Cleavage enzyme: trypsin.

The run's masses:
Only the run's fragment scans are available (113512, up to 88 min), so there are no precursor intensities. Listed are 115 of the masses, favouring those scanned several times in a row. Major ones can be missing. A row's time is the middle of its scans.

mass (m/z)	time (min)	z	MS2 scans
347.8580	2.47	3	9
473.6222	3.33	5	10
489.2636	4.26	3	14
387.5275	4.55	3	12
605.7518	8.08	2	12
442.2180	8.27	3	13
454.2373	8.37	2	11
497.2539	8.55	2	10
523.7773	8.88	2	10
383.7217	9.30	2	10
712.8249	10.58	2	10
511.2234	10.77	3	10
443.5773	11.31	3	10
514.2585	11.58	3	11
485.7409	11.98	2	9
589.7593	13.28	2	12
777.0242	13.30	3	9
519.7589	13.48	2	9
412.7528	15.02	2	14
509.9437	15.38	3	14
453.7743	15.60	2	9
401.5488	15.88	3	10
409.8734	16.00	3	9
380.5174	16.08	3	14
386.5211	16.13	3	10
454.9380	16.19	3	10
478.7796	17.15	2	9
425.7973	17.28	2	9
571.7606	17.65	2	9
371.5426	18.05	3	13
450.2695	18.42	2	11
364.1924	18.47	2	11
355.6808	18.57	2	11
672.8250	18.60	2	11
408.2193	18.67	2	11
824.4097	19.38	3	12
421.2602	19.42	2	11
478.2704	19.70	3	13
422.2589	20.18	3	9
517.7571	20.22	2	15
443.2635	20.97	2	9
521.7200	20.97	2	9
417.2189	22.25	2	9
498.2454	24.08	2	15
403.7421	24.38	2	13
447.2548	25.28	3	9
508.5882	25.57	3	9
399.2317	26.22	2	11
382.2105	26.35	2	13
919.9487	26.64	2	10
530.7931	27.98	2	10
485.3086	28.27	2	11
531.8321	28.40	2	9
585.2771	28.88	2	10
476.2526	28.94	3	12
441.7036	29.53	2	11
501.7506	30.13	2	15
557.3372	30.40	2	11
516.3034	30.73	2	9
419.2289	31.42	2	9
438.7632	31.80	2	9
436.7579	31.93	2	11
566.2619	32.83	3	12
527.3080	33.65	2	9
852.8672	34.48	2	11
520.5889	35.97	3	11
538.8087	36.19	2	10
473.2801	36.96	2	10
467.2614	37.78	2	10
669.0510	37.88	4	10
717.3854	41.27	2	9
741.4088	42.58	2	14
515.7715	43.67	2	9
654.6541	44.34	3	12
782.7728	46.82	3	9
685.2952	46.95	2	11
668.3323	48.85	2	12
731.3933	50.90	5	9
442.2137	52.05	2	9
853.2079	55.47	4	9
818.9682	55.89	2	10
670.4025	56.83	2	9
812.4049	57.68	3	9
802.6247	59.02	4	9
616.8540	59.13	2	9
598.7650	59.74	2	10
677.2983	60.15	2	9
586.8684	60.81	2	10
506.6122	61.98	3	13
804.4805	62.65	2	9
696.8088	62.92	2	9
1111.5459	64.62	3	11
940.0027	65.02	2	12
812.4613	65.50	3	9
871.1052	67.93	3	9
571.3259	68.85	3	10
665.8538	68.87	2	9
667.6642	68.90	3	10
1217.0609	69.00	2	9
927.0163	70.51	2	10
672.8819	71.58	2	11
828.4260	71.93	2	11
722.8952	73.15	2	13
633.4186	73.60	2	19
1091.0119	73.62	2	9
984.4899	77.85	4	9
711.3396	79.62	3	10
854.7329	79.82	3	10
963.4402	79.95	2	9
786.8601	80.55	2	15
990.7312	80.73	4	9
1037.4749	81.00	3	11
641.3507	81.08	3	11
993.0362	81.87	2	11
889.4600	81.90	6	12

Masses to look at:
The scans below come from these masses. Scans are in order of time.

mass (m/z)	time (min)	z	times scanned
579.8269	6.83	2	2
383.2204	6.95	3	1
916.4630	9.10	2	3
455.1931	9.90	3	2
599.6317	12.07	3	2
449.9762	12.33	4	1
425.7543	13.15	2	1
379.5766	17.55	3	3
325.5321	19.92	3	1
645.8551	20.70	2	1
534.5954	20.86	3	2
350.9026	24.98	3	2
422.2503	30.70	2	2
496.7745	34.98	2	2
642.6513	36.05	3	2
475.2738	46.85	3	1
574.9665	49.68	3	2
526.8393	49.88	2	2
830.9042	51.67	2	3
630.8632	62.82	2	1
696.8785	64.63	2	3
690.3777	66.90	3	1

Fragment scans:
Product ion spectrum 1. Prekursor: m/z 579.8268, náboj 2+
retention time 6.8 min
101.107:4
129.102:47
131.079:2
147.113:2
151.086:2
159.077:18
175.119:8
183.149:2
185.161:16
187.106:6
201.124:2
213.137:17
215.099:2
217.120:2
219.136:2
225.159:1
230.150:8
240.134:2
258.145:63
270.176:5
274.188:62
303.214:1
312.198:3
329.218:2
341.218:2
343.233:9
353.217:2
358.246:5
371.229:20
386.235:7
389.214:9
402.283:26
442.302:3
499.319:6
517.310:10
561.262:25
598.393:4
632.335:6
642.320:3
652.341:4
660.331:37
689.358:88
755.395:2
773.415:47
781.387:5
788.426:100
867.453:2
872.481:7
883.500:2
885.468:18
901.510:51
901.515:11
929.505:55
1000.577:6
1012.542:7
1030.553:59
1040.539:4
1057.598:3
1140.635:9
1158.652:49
Proposed peptides:
#1 KTGVIVGDDVR	0.99
Peak annotations:
y(1): 175.119
y(2): 274.188
y(3): 389.214
y(5): 561.262
y(6): 660.331
y(7): 773.415
y(8): 872.481
y(9): 929.505
y(10): 1030.553
b(2): 230.150
b(4): 386.235
b(5): 499.319
b(6): 598.393
b(9): 885.468
y(6)-H2O: 642.320
y(10)-H2O: 1012.542
b(9)-H2O: 867.453
a(1): 101.107
a(4): 358.246
p: 1158.652
internal-TGV-H2O: 240.134
internal-TGV: 258.145
internal-TGVI: 371.229

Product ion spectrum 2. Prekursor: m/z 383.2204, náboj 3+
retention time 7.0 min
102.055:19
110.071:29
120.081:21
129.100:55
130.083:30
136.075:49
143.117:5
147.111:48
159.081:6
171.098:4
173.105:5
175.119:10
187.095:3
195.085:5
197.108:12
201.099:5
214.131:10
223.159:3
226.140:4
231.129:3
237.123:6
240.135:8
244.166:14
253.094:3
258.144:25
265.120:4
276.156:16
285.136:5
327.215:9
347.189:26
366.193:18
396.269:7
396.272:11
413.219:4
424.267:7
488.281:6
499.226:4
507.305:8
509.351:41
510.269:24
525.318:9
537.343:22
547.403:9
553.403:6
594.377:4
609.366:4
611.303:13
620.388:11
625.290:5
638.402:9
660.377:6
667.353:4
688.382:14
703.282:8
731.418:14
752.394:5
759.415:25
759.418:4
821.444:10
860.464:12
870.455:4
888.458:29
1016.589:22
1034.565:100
Proposed peptides:
#1 LGRPLTYAEK	0.99
Peak annotations:
y(1): 147.111
y(2): 276.156
y(3): 347.189
y(5): 611.303
y(7): 821.444
y(9): 1034.565
b(3): 327.215
b(4): 424.267
b(5): 537.343
b(6): 638.402
y(2)-H2O: 258.144
b(6)-H2O: 620.388
a(2): 143.117
a(4): 396.272
imm(E): 102.055
imm(Y): 136.075

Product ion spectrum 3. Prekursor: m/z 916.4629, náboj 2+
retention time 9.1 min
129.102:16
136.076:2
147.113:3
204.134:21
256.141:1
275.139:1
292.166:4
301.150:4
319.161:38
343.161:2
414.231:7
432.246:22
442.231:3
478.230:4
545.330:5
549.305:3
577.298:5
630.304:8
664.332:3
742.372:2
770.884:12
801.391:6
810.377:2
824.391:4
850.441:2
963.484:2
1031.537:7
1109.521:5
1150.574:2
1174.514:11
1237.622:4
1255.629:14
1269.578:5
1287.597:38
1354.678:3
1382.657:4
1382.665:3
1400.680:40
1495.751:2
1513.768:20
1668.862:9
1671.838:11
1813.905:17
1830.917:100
Proposed peptides:
#1 YKGEVSHDGSNLIIN(+0.98)GK	0.99
Peak annotations:
y(1): 147.113
y(2): 204.134
y(3): 319.161
y(4): 432.246
y(5): 545.330
y(10): 1031.537
y(12): 1255.629
y(14)++: 742.372
y(15)++: 770.884
y(16): 1668.862
b(2): 292.166
b(4): 478.230
b(5): 577.298
b(6): 664.332
b(7): 801.391
b(11): 1174.514
b(12): 1287.597
b(13): 1400.680
b(14): 1513.768
y(1)-H2O: 129.102
y(3)-H2O: 301.150
y(12)-H2O: 1237.622
b(2)-NH3: 275.139
b(12)-H2O: 1269.578
b(13)-H2O: 1382.665
b(14)-H2O: 1495.751
a(5): 549.305
imm(Y): 136.076

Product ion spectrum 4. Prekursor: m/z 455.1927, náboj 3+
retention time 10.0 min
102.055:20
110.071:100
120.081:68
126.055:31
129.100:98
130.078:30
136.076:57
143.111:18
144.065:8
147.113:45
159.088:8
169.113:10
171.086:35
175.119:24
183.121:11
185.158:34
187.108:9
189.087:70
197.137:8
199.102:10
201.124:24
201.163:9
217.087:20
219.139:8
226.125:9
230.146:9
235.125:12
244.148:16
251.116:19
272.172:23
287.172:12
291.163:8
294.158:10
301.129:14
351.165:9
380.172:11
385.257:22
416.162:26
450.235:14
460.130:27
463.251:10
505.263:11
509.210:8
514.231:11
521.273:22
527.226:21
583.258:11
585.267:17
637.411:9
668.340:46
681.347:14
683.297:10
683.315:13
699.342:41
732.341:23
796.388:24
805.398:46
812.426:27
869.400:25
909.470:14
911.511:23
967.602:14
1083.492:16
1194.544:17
Proposed peptides:
#1 SEDYHFAYGM(+15.99)K	0.90
Peak annotations:
y(1): 147.113
y(3): 351.165
y(4): 514.231
y(5): 585.267
y(6): 732.341
y(7): 869.400
y(3)-CH4SO: 287.172
y(4)-CH4SO: 450.235
y(5)-CH4SO: 521.273
y(6)-CH4SO: 668.340
y(7)-CH4SO: 805.398
y(9)-CH4SO: 1083.492
a(2): 189.087
imm(E): 102.055
imm(H): 110.071
imm(F): 120.081
imm(Y): 136.076

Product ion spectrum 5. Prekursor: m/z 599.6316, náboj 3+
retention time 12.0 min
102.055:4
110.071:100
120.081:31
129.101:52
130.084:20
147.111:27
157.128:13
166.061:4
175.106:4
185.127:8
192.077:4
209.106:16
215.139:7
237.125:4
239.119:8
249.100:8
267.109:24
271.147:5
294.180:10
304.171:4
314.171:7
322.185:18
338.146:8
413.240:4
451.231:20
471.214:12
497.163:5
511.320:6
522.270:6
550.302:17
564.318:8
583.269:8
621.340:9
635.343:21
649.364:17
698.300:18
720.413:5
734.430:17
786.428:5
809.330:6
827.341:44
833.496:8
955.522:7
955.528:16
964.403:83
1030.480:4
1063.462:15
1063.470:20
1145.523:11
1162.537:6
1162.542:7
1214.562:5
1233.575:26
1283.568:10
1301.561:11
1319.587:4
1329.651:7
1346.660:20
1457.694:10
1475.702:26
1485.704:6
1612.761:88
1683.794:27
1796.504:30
Proposed peptides:
#1 IAHEIAVVHEDDSSFK	0.99
Peak annotations:
y(1): 147.111
y(2): 294.180
y(5): 583.269
y(6): 698.300
y(7): 827.341
y(8): 964.403
y(9): 1063.470
y(10): 1162.537
y(11): 1233.575
y(12): 1346.660
y(13): 1475.702
y(14): 1612.761
y(15): 1683.794
b(2): 185.127
b(3): 322.185
b(4): 451.231
b(5): 564.318
b(6): 635.343
b(7): 734.430
b(8): 833.496
b(10)++: 550.302
b(12): 1329.651
y(1)-H2O: 129.101
y(7)-H2O: 809.330
y(10)-NH3: 1145.523
y(13)-H2O: 1457.694
b(3)-H2O: 304.171
b(14)-H2O: 1485.704
internal-HE-H2O: 249.100
internal-HE: 267.109
internal-EIA: 314.171
internal-AHE: 338.146
internal-EIAV: 413.240
internal-HEDD: 497.163
imm(E): 102.055
imm(H): 110.071
imm(F): 120.081

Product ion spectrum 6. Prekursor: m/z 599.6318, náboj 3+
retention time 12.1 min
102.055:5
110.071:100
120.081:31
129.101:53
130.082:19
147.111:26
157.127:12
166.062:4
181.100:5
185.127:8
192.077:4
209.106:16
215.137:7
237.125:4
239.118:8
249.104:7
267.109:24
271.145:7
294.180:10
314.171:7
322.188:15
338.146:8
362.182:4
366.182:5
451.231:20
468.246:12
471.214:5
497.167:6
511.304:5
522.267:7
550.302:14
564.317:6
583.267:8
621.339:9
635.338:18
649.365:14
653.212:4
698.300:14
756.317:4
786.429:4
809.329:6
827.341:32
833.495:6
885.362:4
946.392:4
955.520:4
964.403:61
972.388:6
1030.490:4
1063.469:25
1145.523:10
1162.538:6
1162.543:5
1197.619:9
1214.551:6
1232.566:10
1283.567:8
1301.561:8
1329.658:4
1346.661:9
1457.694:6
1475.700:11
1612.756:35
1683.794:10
The same precursor as scan 5 and at about the same time. Recurring here: scan 5's y(7), y(8), y(9), y(10), y(12), y(13), y(14) and y(15).
Proposed peptides:
#1 IAHEIAVVHEDDSSFK	0.99
Peak annotations:
y(1): 147.111
y(2): 294.180
y(4): 468.246
y(5): 583.267
y(6): 698.300
y(7): 827.341
y(8): 964.403
y(9): 1063.469
y(10): 1162.538
y(12): 1346.661
y(13): 1475.700
y(14): 1612.756
y(15): 1683.794
b(2): 185.127
b(3): 322.188
b(4): 451.231
b(5): 564.317
b(8): 833.495
b(10)++: 550.302
b(12): 1329.658
y(7)-H2O: 809.329
y(8)-H2O: 946.392
y(10)-NH3: 1145.523
y(13)-H2O: 1457.694
internal-HE: 267.109
internal-EIA: 314.171
internal-AHE: 338.146
internal-HEDD: 497.167
imm(E): 102.055
imm(H): 110.071
imm(F): 120.081

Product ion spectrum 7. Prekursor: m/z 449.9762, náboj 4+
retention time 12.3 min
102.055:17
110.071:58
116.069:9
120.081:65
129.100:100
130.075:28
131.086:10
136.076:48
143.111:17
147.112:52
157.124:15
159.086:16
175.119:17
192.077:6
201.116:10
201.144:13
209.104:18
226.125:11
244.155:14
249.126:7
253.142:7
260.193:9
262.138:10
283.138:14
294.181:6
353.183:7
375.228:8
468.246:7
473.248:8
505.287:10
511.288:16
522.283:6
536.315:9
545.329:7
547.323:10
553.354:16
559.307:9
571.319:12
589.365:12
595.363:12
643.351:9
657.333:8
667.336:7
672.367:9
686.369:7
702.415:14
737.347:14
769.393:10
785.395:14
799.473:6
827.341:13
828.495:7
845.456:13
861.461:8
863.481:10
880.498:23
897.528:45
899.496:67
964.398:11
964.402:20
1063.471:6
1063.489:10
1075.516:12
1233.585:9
The same neutral mass as scan 6, at another charge and at about the same time. Recurring here: that scan's y(1), y(2), y(4), y(7), y(8) and y(9).
Proposed peptides:
#1 IAHEIAVVHEDDSSFK	0.90
Peak annotations:
y(1): 147.112
y(2): 294.181
y(4): 468.246
y(7): 827.341
y(8): 964.402
y(9): 1063.471
y(11): 1233.585
y(5)-H2O++: 283.138
imm(E): 102.055
imm(H): 110.071
imm(F): 120.081

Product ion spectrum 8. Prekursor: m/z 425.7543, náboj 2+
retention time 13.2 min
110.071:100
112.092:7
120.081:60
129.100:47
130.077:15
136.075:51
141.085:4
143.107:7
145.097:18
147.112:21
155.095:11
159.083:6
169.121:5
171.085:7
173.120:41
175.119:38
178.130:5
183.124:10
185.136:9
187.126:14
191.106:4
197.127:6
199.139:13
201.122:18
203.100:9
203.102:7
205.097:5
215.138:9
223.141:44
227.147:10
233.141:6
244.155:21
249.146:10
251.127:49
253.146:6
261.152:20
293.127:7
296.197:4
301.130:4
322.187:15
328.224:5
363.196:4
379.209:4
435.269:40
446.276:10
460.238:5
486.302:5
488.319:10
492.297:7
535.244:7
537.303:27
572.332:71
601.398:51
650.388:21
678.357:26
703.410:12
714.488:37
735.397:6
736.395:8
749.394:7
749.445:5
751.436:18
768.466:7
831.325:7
Proposed peptides:
#1 VTILYNK	0.85
Peak annotations:
y(1): 147.112
y(2): 261.152
y(4): 537.303
y(5): 650.388
y(6): 751.436
b(2): 201.122
b(3)-H2O: 296.197
imm(Y): 136.075

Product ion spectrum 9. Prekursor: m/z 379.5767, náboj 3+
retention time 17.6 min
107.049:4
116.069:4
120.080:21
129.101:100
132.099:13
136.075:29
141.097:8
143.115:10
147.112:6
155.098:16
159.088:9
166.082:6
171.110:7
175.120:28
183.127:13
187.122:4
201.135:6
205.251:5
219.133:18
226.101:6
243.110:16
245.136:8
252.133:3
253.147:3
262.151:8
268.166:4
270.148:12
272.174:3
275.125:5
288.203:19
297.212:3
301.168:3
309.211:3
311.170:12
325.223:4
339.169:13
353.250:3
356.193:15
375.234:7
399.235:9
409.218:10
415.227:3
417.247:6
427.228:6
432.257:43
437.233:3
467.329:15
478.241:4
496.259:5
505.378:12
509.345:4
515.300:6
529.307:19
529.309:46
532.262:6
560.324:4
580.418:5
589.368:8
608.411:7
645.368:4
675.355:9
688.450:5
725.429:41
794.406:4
Proposed peptides:
#1 LGLKPVPGISR	0.99
Peak annotations:
y(1): 175.120
y(2): 262.151
y(3): 375.234
y(4): 432.257
y(5): 529.309
y(7): 725.429
b(2): 171.110
b(5): 509.345
b(6): 608.411
y(4)-NH3: 415.227
a(2): 143.115
a(6): 580.418
internal-PGI: 268.166
internal-KPV: 325.223

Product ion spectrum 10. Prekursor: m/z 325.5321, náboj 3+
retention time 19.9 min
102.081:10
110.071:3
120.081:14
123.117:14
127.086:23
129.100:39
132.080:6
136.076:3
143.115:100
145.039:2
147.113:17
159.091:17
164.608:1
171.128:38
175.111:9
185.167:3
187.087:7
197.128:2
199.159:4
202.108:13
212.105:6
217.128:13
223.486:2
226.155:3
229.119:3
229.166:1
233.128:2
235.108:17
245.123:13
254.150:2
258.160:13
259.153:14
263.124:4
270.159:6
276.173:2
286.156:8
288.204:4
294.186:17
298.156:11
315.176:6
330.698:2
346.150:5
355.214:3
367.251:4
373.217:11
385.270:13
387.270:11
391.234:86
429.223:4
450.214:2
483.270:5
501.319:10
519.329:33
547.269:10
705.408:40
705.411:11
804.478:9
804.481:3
Proposed peptides:
#1 AVVWKPFK	0.99
Peak annotations:
y(1): 147.113
y(3): 391.234
y(4): 519.329
y(5): 705.408
y(6): 804.478
y(2)-H2O: 276.173
y(4)-H2O: 501.319
internal-KP: 226.155
internal-VW-CO: 258.160
internal-VW: 286.156
imm(F): 120.081
imm(W): 159.091

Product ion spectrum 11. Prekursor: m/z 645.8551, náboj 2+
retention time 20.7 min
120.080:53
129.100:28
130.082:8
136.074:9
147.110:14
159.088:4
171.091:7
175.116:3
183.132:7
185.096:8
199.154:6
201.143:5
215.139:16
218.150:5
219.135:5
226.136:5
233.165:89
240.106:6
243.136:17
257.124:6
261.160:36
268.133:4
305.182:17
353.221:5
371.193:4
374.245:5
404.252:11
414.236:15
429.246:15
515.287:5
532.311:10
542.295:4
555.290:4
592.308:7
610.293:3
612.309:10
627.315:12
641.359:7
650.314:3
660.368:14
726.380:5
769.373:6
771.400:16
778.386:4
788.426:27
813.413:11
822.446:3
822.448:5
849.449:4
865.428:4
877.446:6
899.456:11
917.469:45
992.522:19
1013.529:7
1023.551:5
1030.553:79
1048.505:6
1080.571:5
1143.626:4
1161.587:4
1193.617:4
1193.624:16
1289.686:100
Proposed peptides:
#1 FILEQQQVSAK	0.99
Peak annotations:
y(2): 218.150
y(3): 305.182
y(4): 404.252
y(5): 532.311
y(6): 660.368
y(7): 788.426
y(8): 917.469
y(9): 1030.553
b(2): 261.160
b(3): 374.245
y(5)-NH3: 515.287
y(7)-NH3: 771.400
y(8)-H2O: 899.456
y(9)-NH3: 1013.529
a(2): 233.165
internal-LE-CO: 215.139
internal-LE: 243.136
internal-QQ: 257.124
internal-LEQ: 371.193
imm(F): 120.080

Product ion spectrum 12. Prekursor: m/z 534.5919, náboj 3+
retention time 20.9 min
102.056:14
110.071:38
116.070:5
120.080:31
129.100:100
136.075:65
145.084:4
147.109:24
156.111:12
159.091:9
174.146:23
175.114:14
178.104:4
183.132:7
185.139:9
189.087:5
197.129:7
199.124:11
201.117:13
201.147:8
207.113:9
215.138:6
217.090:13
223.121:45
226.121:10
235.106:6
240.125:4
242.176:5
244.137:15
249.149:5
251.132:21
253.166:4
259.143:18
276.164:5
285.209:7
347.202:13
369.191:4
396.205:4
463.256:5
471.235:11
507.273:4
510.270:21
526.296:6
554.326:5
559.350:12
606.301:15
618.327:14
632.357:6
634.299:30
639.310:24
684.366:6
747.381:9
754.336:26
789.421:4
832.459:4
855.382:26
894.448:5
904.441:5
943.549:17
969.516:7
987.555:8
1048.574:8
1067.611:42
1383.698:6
Proposed peptides:
#1 HIYGYITDEYATR	0.99
Peak annotations:
y(2): 276.164
y(3): 347.202
y(4): 510.270
y(5): 639.310
y(6): 754.336
y(7): 855.382
b(4): 471.235
b(5): 634.299
b(6): 747.381
y(2)-NH3: 259.143
b(3)-H2O: 396.205
a(5): 606.301
imm(E): 102.056
imm(H): 110.071
imm(Y): 136.075

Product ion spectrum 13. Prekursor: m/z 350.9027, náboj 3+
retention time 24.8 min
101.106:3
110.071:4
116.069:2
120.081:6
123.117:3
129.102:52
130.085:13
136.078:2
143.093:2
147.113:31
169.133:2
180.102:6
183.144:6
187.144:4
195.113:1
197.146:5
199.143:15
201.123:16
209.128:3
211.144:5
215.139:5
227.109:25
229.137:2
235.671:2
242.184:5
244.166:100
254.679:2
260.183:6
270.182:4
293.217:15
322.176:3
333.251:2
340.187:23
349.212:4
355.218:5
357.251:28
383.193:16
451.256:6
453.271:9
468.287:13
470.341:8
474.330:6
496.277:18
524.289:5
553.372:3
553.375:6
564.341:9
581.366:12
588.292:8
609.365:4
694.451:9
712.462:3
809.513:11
Proposed peptides:
#1 LKPELILPK	0.99
Peak annotations:
y(1): 147.113
y(2): 244.166
y(3): 357.251
y(4)++: 235.671
y(6): 712.462
y(7): 809.513
b(2): 242.184
b(4): 468.287
b(5): 581.366
b(6): 694.451
y(1)-H2O: 129.102
y(1)-NH3: 130.085
b(4)-NH3: 451.256
b(5)-NH3: 564.341
a(5): 553.372
internal-LP: 211.144
internal-PEL-H2O: 322.176
internal-PEL: 340.187
internal-PELI: 453.271
imm(K): 101.106

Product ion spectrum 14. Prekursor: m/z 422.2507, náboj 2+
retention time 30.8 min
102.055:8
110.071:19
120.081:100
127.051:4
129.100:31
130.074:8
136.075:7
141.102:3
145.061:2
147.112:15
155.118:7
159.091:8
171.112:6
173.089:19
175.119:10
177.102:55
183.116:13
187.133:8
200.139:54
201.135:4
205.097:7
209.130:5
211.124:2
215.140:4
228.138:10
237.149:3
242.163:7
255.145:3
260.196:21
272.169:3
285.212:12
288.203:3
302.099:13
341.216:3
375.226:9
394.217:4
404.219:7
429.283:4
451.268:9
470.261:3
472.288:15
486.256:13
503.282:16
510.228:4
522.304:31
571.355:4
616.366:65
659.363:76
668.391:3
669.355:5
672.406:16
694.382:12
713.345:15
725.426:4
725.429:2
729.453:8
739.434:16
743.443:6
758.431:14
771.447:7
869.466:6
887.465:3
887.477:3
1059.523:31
Proposed peptides:
#1 NLLQDLK	0.99
Peak annotations:
y(1): 147.112
y(2): 260.196
y(3): 375.226
y(4): 503.282
y(5): 616.366
y(6): 729.453
b(2): 228.138
b(3): 341.216
y(4)-NH3: 486.256
b(4)-H2O: 451.268
a(2): 200.139
internal-LLQD: 470.261

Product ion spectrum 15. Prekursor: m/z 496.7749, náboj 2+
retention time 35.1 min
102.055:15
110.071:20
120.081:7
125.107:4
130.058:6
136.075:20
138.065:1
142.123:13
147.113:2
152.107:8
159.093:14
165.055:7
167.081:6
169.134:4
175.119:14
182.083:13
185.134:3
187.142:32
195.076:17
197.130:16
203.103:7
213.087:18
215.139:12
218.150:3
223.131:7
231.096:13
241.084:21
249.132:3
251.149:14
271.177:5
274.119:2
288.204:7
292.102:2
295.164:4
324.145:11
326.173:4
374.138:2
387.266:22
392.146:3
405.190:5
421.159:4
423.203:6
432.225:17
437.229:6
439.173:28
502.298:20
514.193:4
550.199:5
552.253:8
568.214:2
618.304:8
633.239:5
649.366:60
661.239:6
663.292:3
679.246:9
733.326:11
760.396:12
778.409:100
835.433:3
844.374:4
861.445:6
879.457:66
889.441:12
Proposed peptides:
#1 LTEFDVIR	0.99
Peak annotations:
y(1): 175.119
y(2): 288.204
y(4): 502.298
y(5): 649.366
y(6): 778.409
y(7): 879.457
b(2): 215.139
y(2)-NH3: 271.177
y(6)-H2O: 760.396
y(7)-H2O: 861.445
b(2)-H2O: 197.130
b(3)-H2O: 326.173
a(2): 187.142
internal-TE-CO: 203.103
internal-TE-H2O: 213.087
internal-TE: 231.096
internal-EFD: 392.146
imm(E): 102.055
imm(F): 120.081

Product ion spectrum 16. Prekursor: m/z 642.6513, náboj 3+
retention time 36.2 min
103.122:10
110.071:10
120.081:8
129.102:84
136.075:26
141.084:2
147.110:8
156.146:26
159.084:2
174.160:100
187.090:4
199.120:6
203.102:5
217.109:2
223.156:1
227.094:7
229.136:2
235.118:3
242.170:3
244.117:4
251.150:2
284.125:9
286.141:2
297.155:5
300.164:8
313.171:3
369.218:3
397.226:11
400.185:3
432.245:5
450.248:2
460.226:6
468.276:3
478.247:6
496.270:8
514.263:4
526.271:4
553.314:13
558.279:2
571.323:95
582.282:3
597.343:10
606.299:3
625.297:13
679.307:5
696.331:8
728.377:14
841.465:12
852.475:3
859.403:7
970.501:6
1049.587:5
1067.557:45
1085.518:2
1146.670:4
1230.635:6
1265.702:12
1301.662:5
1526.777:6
Proposed peptides:
#1 VGENPQAYPELMAEHLK	0.99
Peak annotations:
y(1): 147.110
y(5): 597.343
y(6): 728.377
y(7): 841.465
y(8): 970.501
y(9): 1067.557
y(10): 1230.635
y(11): 1301.662
y(13): 1526.777
b(3): 286.141
b(4): 400.185
b(6): 625.297
b(7): 696.331
b(8): 859.403
b(7)-NH3: 679.307
a(2): 129.102
internal-PQA: 297.155
imm(H): 110.071
imm(Y): 136.075

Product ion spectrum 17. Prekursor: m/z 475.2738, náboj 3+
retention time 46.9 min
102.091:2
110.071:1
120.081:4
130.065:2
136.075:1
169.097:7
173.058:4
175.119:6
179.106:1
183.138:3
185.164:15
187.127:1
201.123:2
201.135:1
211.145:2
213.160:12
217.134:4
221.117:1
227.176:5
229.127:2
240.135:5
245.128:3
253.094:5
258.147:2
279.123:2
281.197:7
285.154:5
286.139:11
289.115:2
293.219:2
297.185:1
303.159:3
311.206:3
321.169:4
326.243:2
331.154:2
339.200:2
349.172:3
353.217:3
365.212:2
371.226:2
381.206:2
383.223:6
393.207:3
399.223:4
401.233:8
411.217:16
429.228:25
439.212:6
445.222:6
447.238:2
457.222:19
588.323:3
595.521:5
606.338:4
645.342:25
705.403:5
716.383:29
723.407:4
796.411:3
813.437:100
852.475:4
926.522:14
Proposed peptides:
#1 GDLLVLPAGIYHR	0.99
Peak annotations:
y(1): 175.119
y(4): 588.323
y(5): 645.342
y(6): 716.383
y(7): 813.437
y(8): 926.522
b(2): 173.058
b(3): 286.139
b(4): 399.223
y(7)-NH3: 796.411
a(3): 258.147
a(4): 371.226
internal-PA: 169.097
internal-LV-CO: 185.164
internal-LP: 211.145
internal-LV: 213.160
internal-LL: 227.176
internal-LLV: 326.243
internal-LPAG: 339.200
imm(H): 110.071
imm(Y): 136.075

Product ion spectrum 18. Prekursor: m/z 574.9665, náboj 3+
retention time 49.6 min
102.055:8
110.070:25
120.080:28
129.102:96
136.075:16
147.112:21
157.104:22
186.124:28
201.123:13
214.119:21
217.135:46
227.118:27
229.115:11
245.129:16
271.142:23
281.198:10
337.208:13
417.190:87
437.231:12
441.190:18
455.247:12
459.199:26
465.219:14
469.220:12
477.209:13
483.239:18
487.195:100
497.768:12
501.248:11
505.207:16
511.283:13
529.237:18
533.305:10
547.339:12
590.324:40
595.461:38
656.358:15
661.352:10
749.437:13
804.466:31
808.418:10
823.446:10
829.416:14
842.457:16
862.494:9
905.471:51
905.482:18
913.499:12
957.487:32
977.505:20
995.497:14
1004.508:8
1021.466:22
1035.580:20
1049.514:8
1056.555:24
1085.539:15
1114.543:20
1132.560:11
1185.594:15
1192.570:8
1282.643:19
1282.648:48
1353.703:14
Proposed peptides:
#1 GVNVAPEVDSVLQHMK	0.99
Peak annotations:
y(1): 147.112
y(5): 656.358
y(7): 842.457
y(8): 957.487
y(9): 1056.555
y(10): 1185.594
y(11): 1282.648
y(12): 1353.703
b(3): 271.142
b(11)-H2O: 1049.514
a(2): 129.102
imm(E): 102.055
imm(H): 110.070

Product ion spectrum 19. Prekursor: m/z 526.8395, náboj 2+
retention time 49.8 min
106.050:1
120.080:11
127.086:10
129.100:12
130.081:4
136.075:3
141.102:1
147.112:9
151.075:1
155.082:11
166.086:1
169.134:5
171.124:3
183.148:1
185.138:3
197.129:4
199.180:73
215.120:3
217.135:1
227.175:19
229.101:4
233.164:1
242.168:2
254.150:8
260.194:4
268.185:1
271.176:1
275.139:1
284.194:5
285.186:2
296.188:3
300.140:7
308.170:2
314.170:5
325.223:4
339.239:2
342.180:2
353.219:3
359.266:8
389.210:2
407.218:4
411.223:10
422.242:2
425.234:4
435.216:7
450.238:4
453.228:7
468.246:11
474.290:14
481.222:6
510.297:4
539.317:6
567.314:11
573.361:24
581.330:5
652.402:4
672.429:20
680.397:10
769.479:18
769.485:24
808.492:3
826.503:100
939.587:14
Proposed peptides:
#1 LLGPVVDVLK	0.99
Peak annotations:
y(1): 147.112
y(2): 260.194
y(3): 359.266
y(4): 474.290
y(5): 573.361
y(6): 672.429
y(7): 769.479
y(8): 826.503
y(9): 939.587
b(2): 227.175
b(3): 284.194
y(8)-H2O: 808.492
a(2): 199.180
internal-GP-CO: 127.086
internal-GP: 155.082
internal-PV-CO: 169.134
internal-PV: 197.129
internal-GPV: 254.150
internal-VVD: 314.170
internal-GPVV: 353.219
internal-PVVD: 411.223

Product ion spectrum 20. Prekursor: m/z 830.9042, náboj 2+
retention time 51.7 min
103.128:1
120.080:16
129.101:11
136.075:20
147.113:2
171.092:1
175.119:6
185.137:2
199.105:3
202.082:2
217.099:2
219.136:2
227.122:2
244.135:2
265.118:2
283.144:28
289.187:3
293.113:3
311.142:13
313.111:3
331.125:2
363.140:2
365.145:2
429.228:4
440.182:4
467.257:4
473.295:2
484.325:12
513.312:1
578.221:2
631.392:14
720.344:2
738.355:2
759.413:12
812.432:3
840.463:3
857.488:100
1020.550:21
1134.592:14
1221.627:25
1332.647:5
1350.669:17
Proposed peptides:
#1 FYESNYPEFPVLR	0.99
Peak annotations:
y(1): 175.119
y(4): 484.325
y(5): 631.392
y(7): 857.488
y(8): 1020.550
y(9): 1134.592
y(10): 1221.627
y(11): 1350.669
b(2): 311.142
b(3): 440.182
y(7)-NH3: 840.463
y(11)-H2O: 1332.647
a(2): 283.144
internal-SN: 202.082
internal-YE-CO: 265.118
internal-YE: 293.113
internal-ESN: 331.125
internal-SNY: 365.145
imm(F): 120.080
imm(Y): 136.075

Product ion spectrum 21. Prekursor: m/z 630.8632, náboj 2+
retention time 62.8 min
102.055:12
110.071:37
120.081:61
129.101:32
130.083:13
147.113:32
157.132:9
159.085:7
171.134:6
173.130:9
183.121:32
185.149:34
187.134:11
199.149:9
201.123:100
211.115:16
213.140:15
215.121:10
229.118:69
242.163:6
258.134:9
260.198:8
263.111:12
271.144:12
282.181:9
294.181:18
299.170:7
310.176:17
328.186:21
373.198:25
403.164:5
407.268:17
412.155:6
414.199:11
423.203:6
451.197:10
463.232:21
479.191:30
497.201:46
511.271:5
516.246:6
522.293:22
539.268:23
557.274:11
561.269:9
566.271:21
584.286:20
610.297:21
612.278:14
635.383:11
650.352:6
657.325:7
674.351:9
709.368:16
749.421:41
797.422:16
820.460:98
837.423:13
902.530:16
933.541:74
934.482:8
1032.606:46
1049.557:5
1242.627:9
Proposed peptides:
#1 EVVLANLDFLK	0.99
Peak annotations:
y(1): 147.113
y(2): 260.198
y(3): 407.268
y(4): 522.293
y(5): 635.383
y(6): 749.421
y(7): 820.460
y(8): 933.541
y(9): 1032.606
b(2): 229.118
b(3): 328.186
y(1)-H2O: 129.101
b(3)-H2O: 310.176
a(1): 102.055
a(2): 201.123
internal-LAN: 299.170
internal-ANLD: 414.199
imm(F): 120.081

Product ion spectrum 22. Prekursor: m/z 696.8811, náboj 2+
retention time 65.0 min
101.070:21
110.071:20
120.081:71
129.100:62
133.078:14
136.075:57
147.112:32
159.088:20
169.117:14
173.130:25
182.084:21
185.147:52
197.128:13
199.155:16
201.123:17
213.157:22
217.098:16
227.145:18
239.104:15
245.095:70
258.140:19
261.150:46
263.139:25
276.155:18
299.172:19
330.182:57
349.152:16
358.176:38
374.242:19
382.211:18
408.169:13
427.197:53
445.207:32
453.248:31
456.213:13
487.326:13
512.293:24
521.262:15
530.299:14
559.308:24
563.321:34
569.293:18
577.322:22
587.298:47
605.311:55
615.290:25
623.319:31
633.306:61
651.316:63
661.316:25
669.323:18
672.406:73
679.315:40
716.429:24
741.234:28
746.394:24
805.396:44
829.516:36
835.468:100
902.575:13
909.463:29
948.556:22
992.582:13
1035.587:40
Proposed peptides:
#1 N(-17.03)FLSLYGQLLNK	0.75
Peak annotations:
y(1): 147.112
y(3): 374.242
y(4): 487.326
y(6): 672.406
y(7): 835.468
y(8): 948.556
y(9): 1035.587
b(2): 245.095
b(3): 358.176
b(4): 445.207
b(4)-H2O: 427.197
a(2): 217.098
a(3): 330.182
internal-GQL: 299.172
internal-YGQ: 349.152
imm(Q): 101.070
imm(F): 120.081
imm(Y): 136.075

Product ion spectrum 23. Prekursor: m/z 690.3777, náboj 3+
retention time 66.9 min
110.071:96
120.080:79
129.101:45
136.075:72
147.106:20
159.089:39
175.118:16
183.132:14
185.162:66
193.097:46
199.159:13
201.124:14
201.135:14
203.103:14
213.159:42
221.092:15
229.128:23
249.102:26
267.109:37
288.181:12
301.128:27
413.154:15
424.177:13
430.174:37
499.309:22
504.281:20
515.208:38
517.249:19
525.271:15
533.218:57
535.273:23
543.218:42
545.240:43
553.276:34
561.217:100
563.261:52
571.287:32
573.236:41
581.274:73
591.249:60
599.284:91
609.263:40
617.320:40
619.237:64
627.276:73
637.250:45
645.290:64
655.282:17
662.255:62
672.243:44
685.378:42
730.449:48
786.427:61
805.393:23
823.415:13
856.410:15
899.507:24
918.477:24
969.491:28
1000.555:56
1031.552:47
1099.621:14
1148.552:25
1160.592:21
Proposed peptides:
#1 GSIDQVQQLVTITWVQPR isolated at M+1	0.90
Peak annotations:
y(1): 175.118
y(5): 685.378
y(6): 786.427
y(7): 899.507
y(8): 1000.555
y(9): 1099.621
b(8): 856.410
b(9): 969.491
imm(W): 159.089

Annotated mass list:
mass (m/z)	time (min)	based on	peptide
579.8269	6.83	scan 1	KTGVIVGDDVR
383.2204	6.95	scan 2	LGRPLTYAEK
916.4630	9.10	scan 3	YKGEVSHDGSNLIIN(+0.98)GK
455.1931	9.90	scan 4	SEDYHFAYGM(+15.99)K
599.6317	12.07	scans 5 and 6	IAHEIAVVHEDDSSFK
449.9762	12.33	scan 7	IAHEIAVVHEDDSSFK
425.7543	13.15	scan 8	VTILYNK
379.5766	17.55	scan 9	LGLKPVPGISR
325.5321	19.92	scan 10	AVVWKPFK
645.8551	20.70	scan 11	FILEQQQVSAK
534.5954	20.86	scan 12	HIYGYITDEYATR
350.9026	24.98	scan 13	LKPELILPK
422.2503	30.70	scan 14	NLLQDLK
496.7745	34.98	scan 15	LTEFDVIR
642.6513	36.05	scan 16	VGENPQAYPELMAEHLK
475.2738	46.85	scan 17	GDLLVLPAGIYHR
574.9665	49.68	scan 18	GVNVAPEVDSVLQHMK
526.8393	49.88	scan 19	LLGPVVDVLK
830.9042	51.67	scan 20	FYESNYPEFPVLR
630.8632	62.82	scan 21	EVVLANLDFLK
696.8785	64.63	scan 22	N(-17.03)FLSLYGQLLNK (uncertain)
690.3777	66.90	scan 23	GSIDQVQQLVTITWVQPR isolated at M+1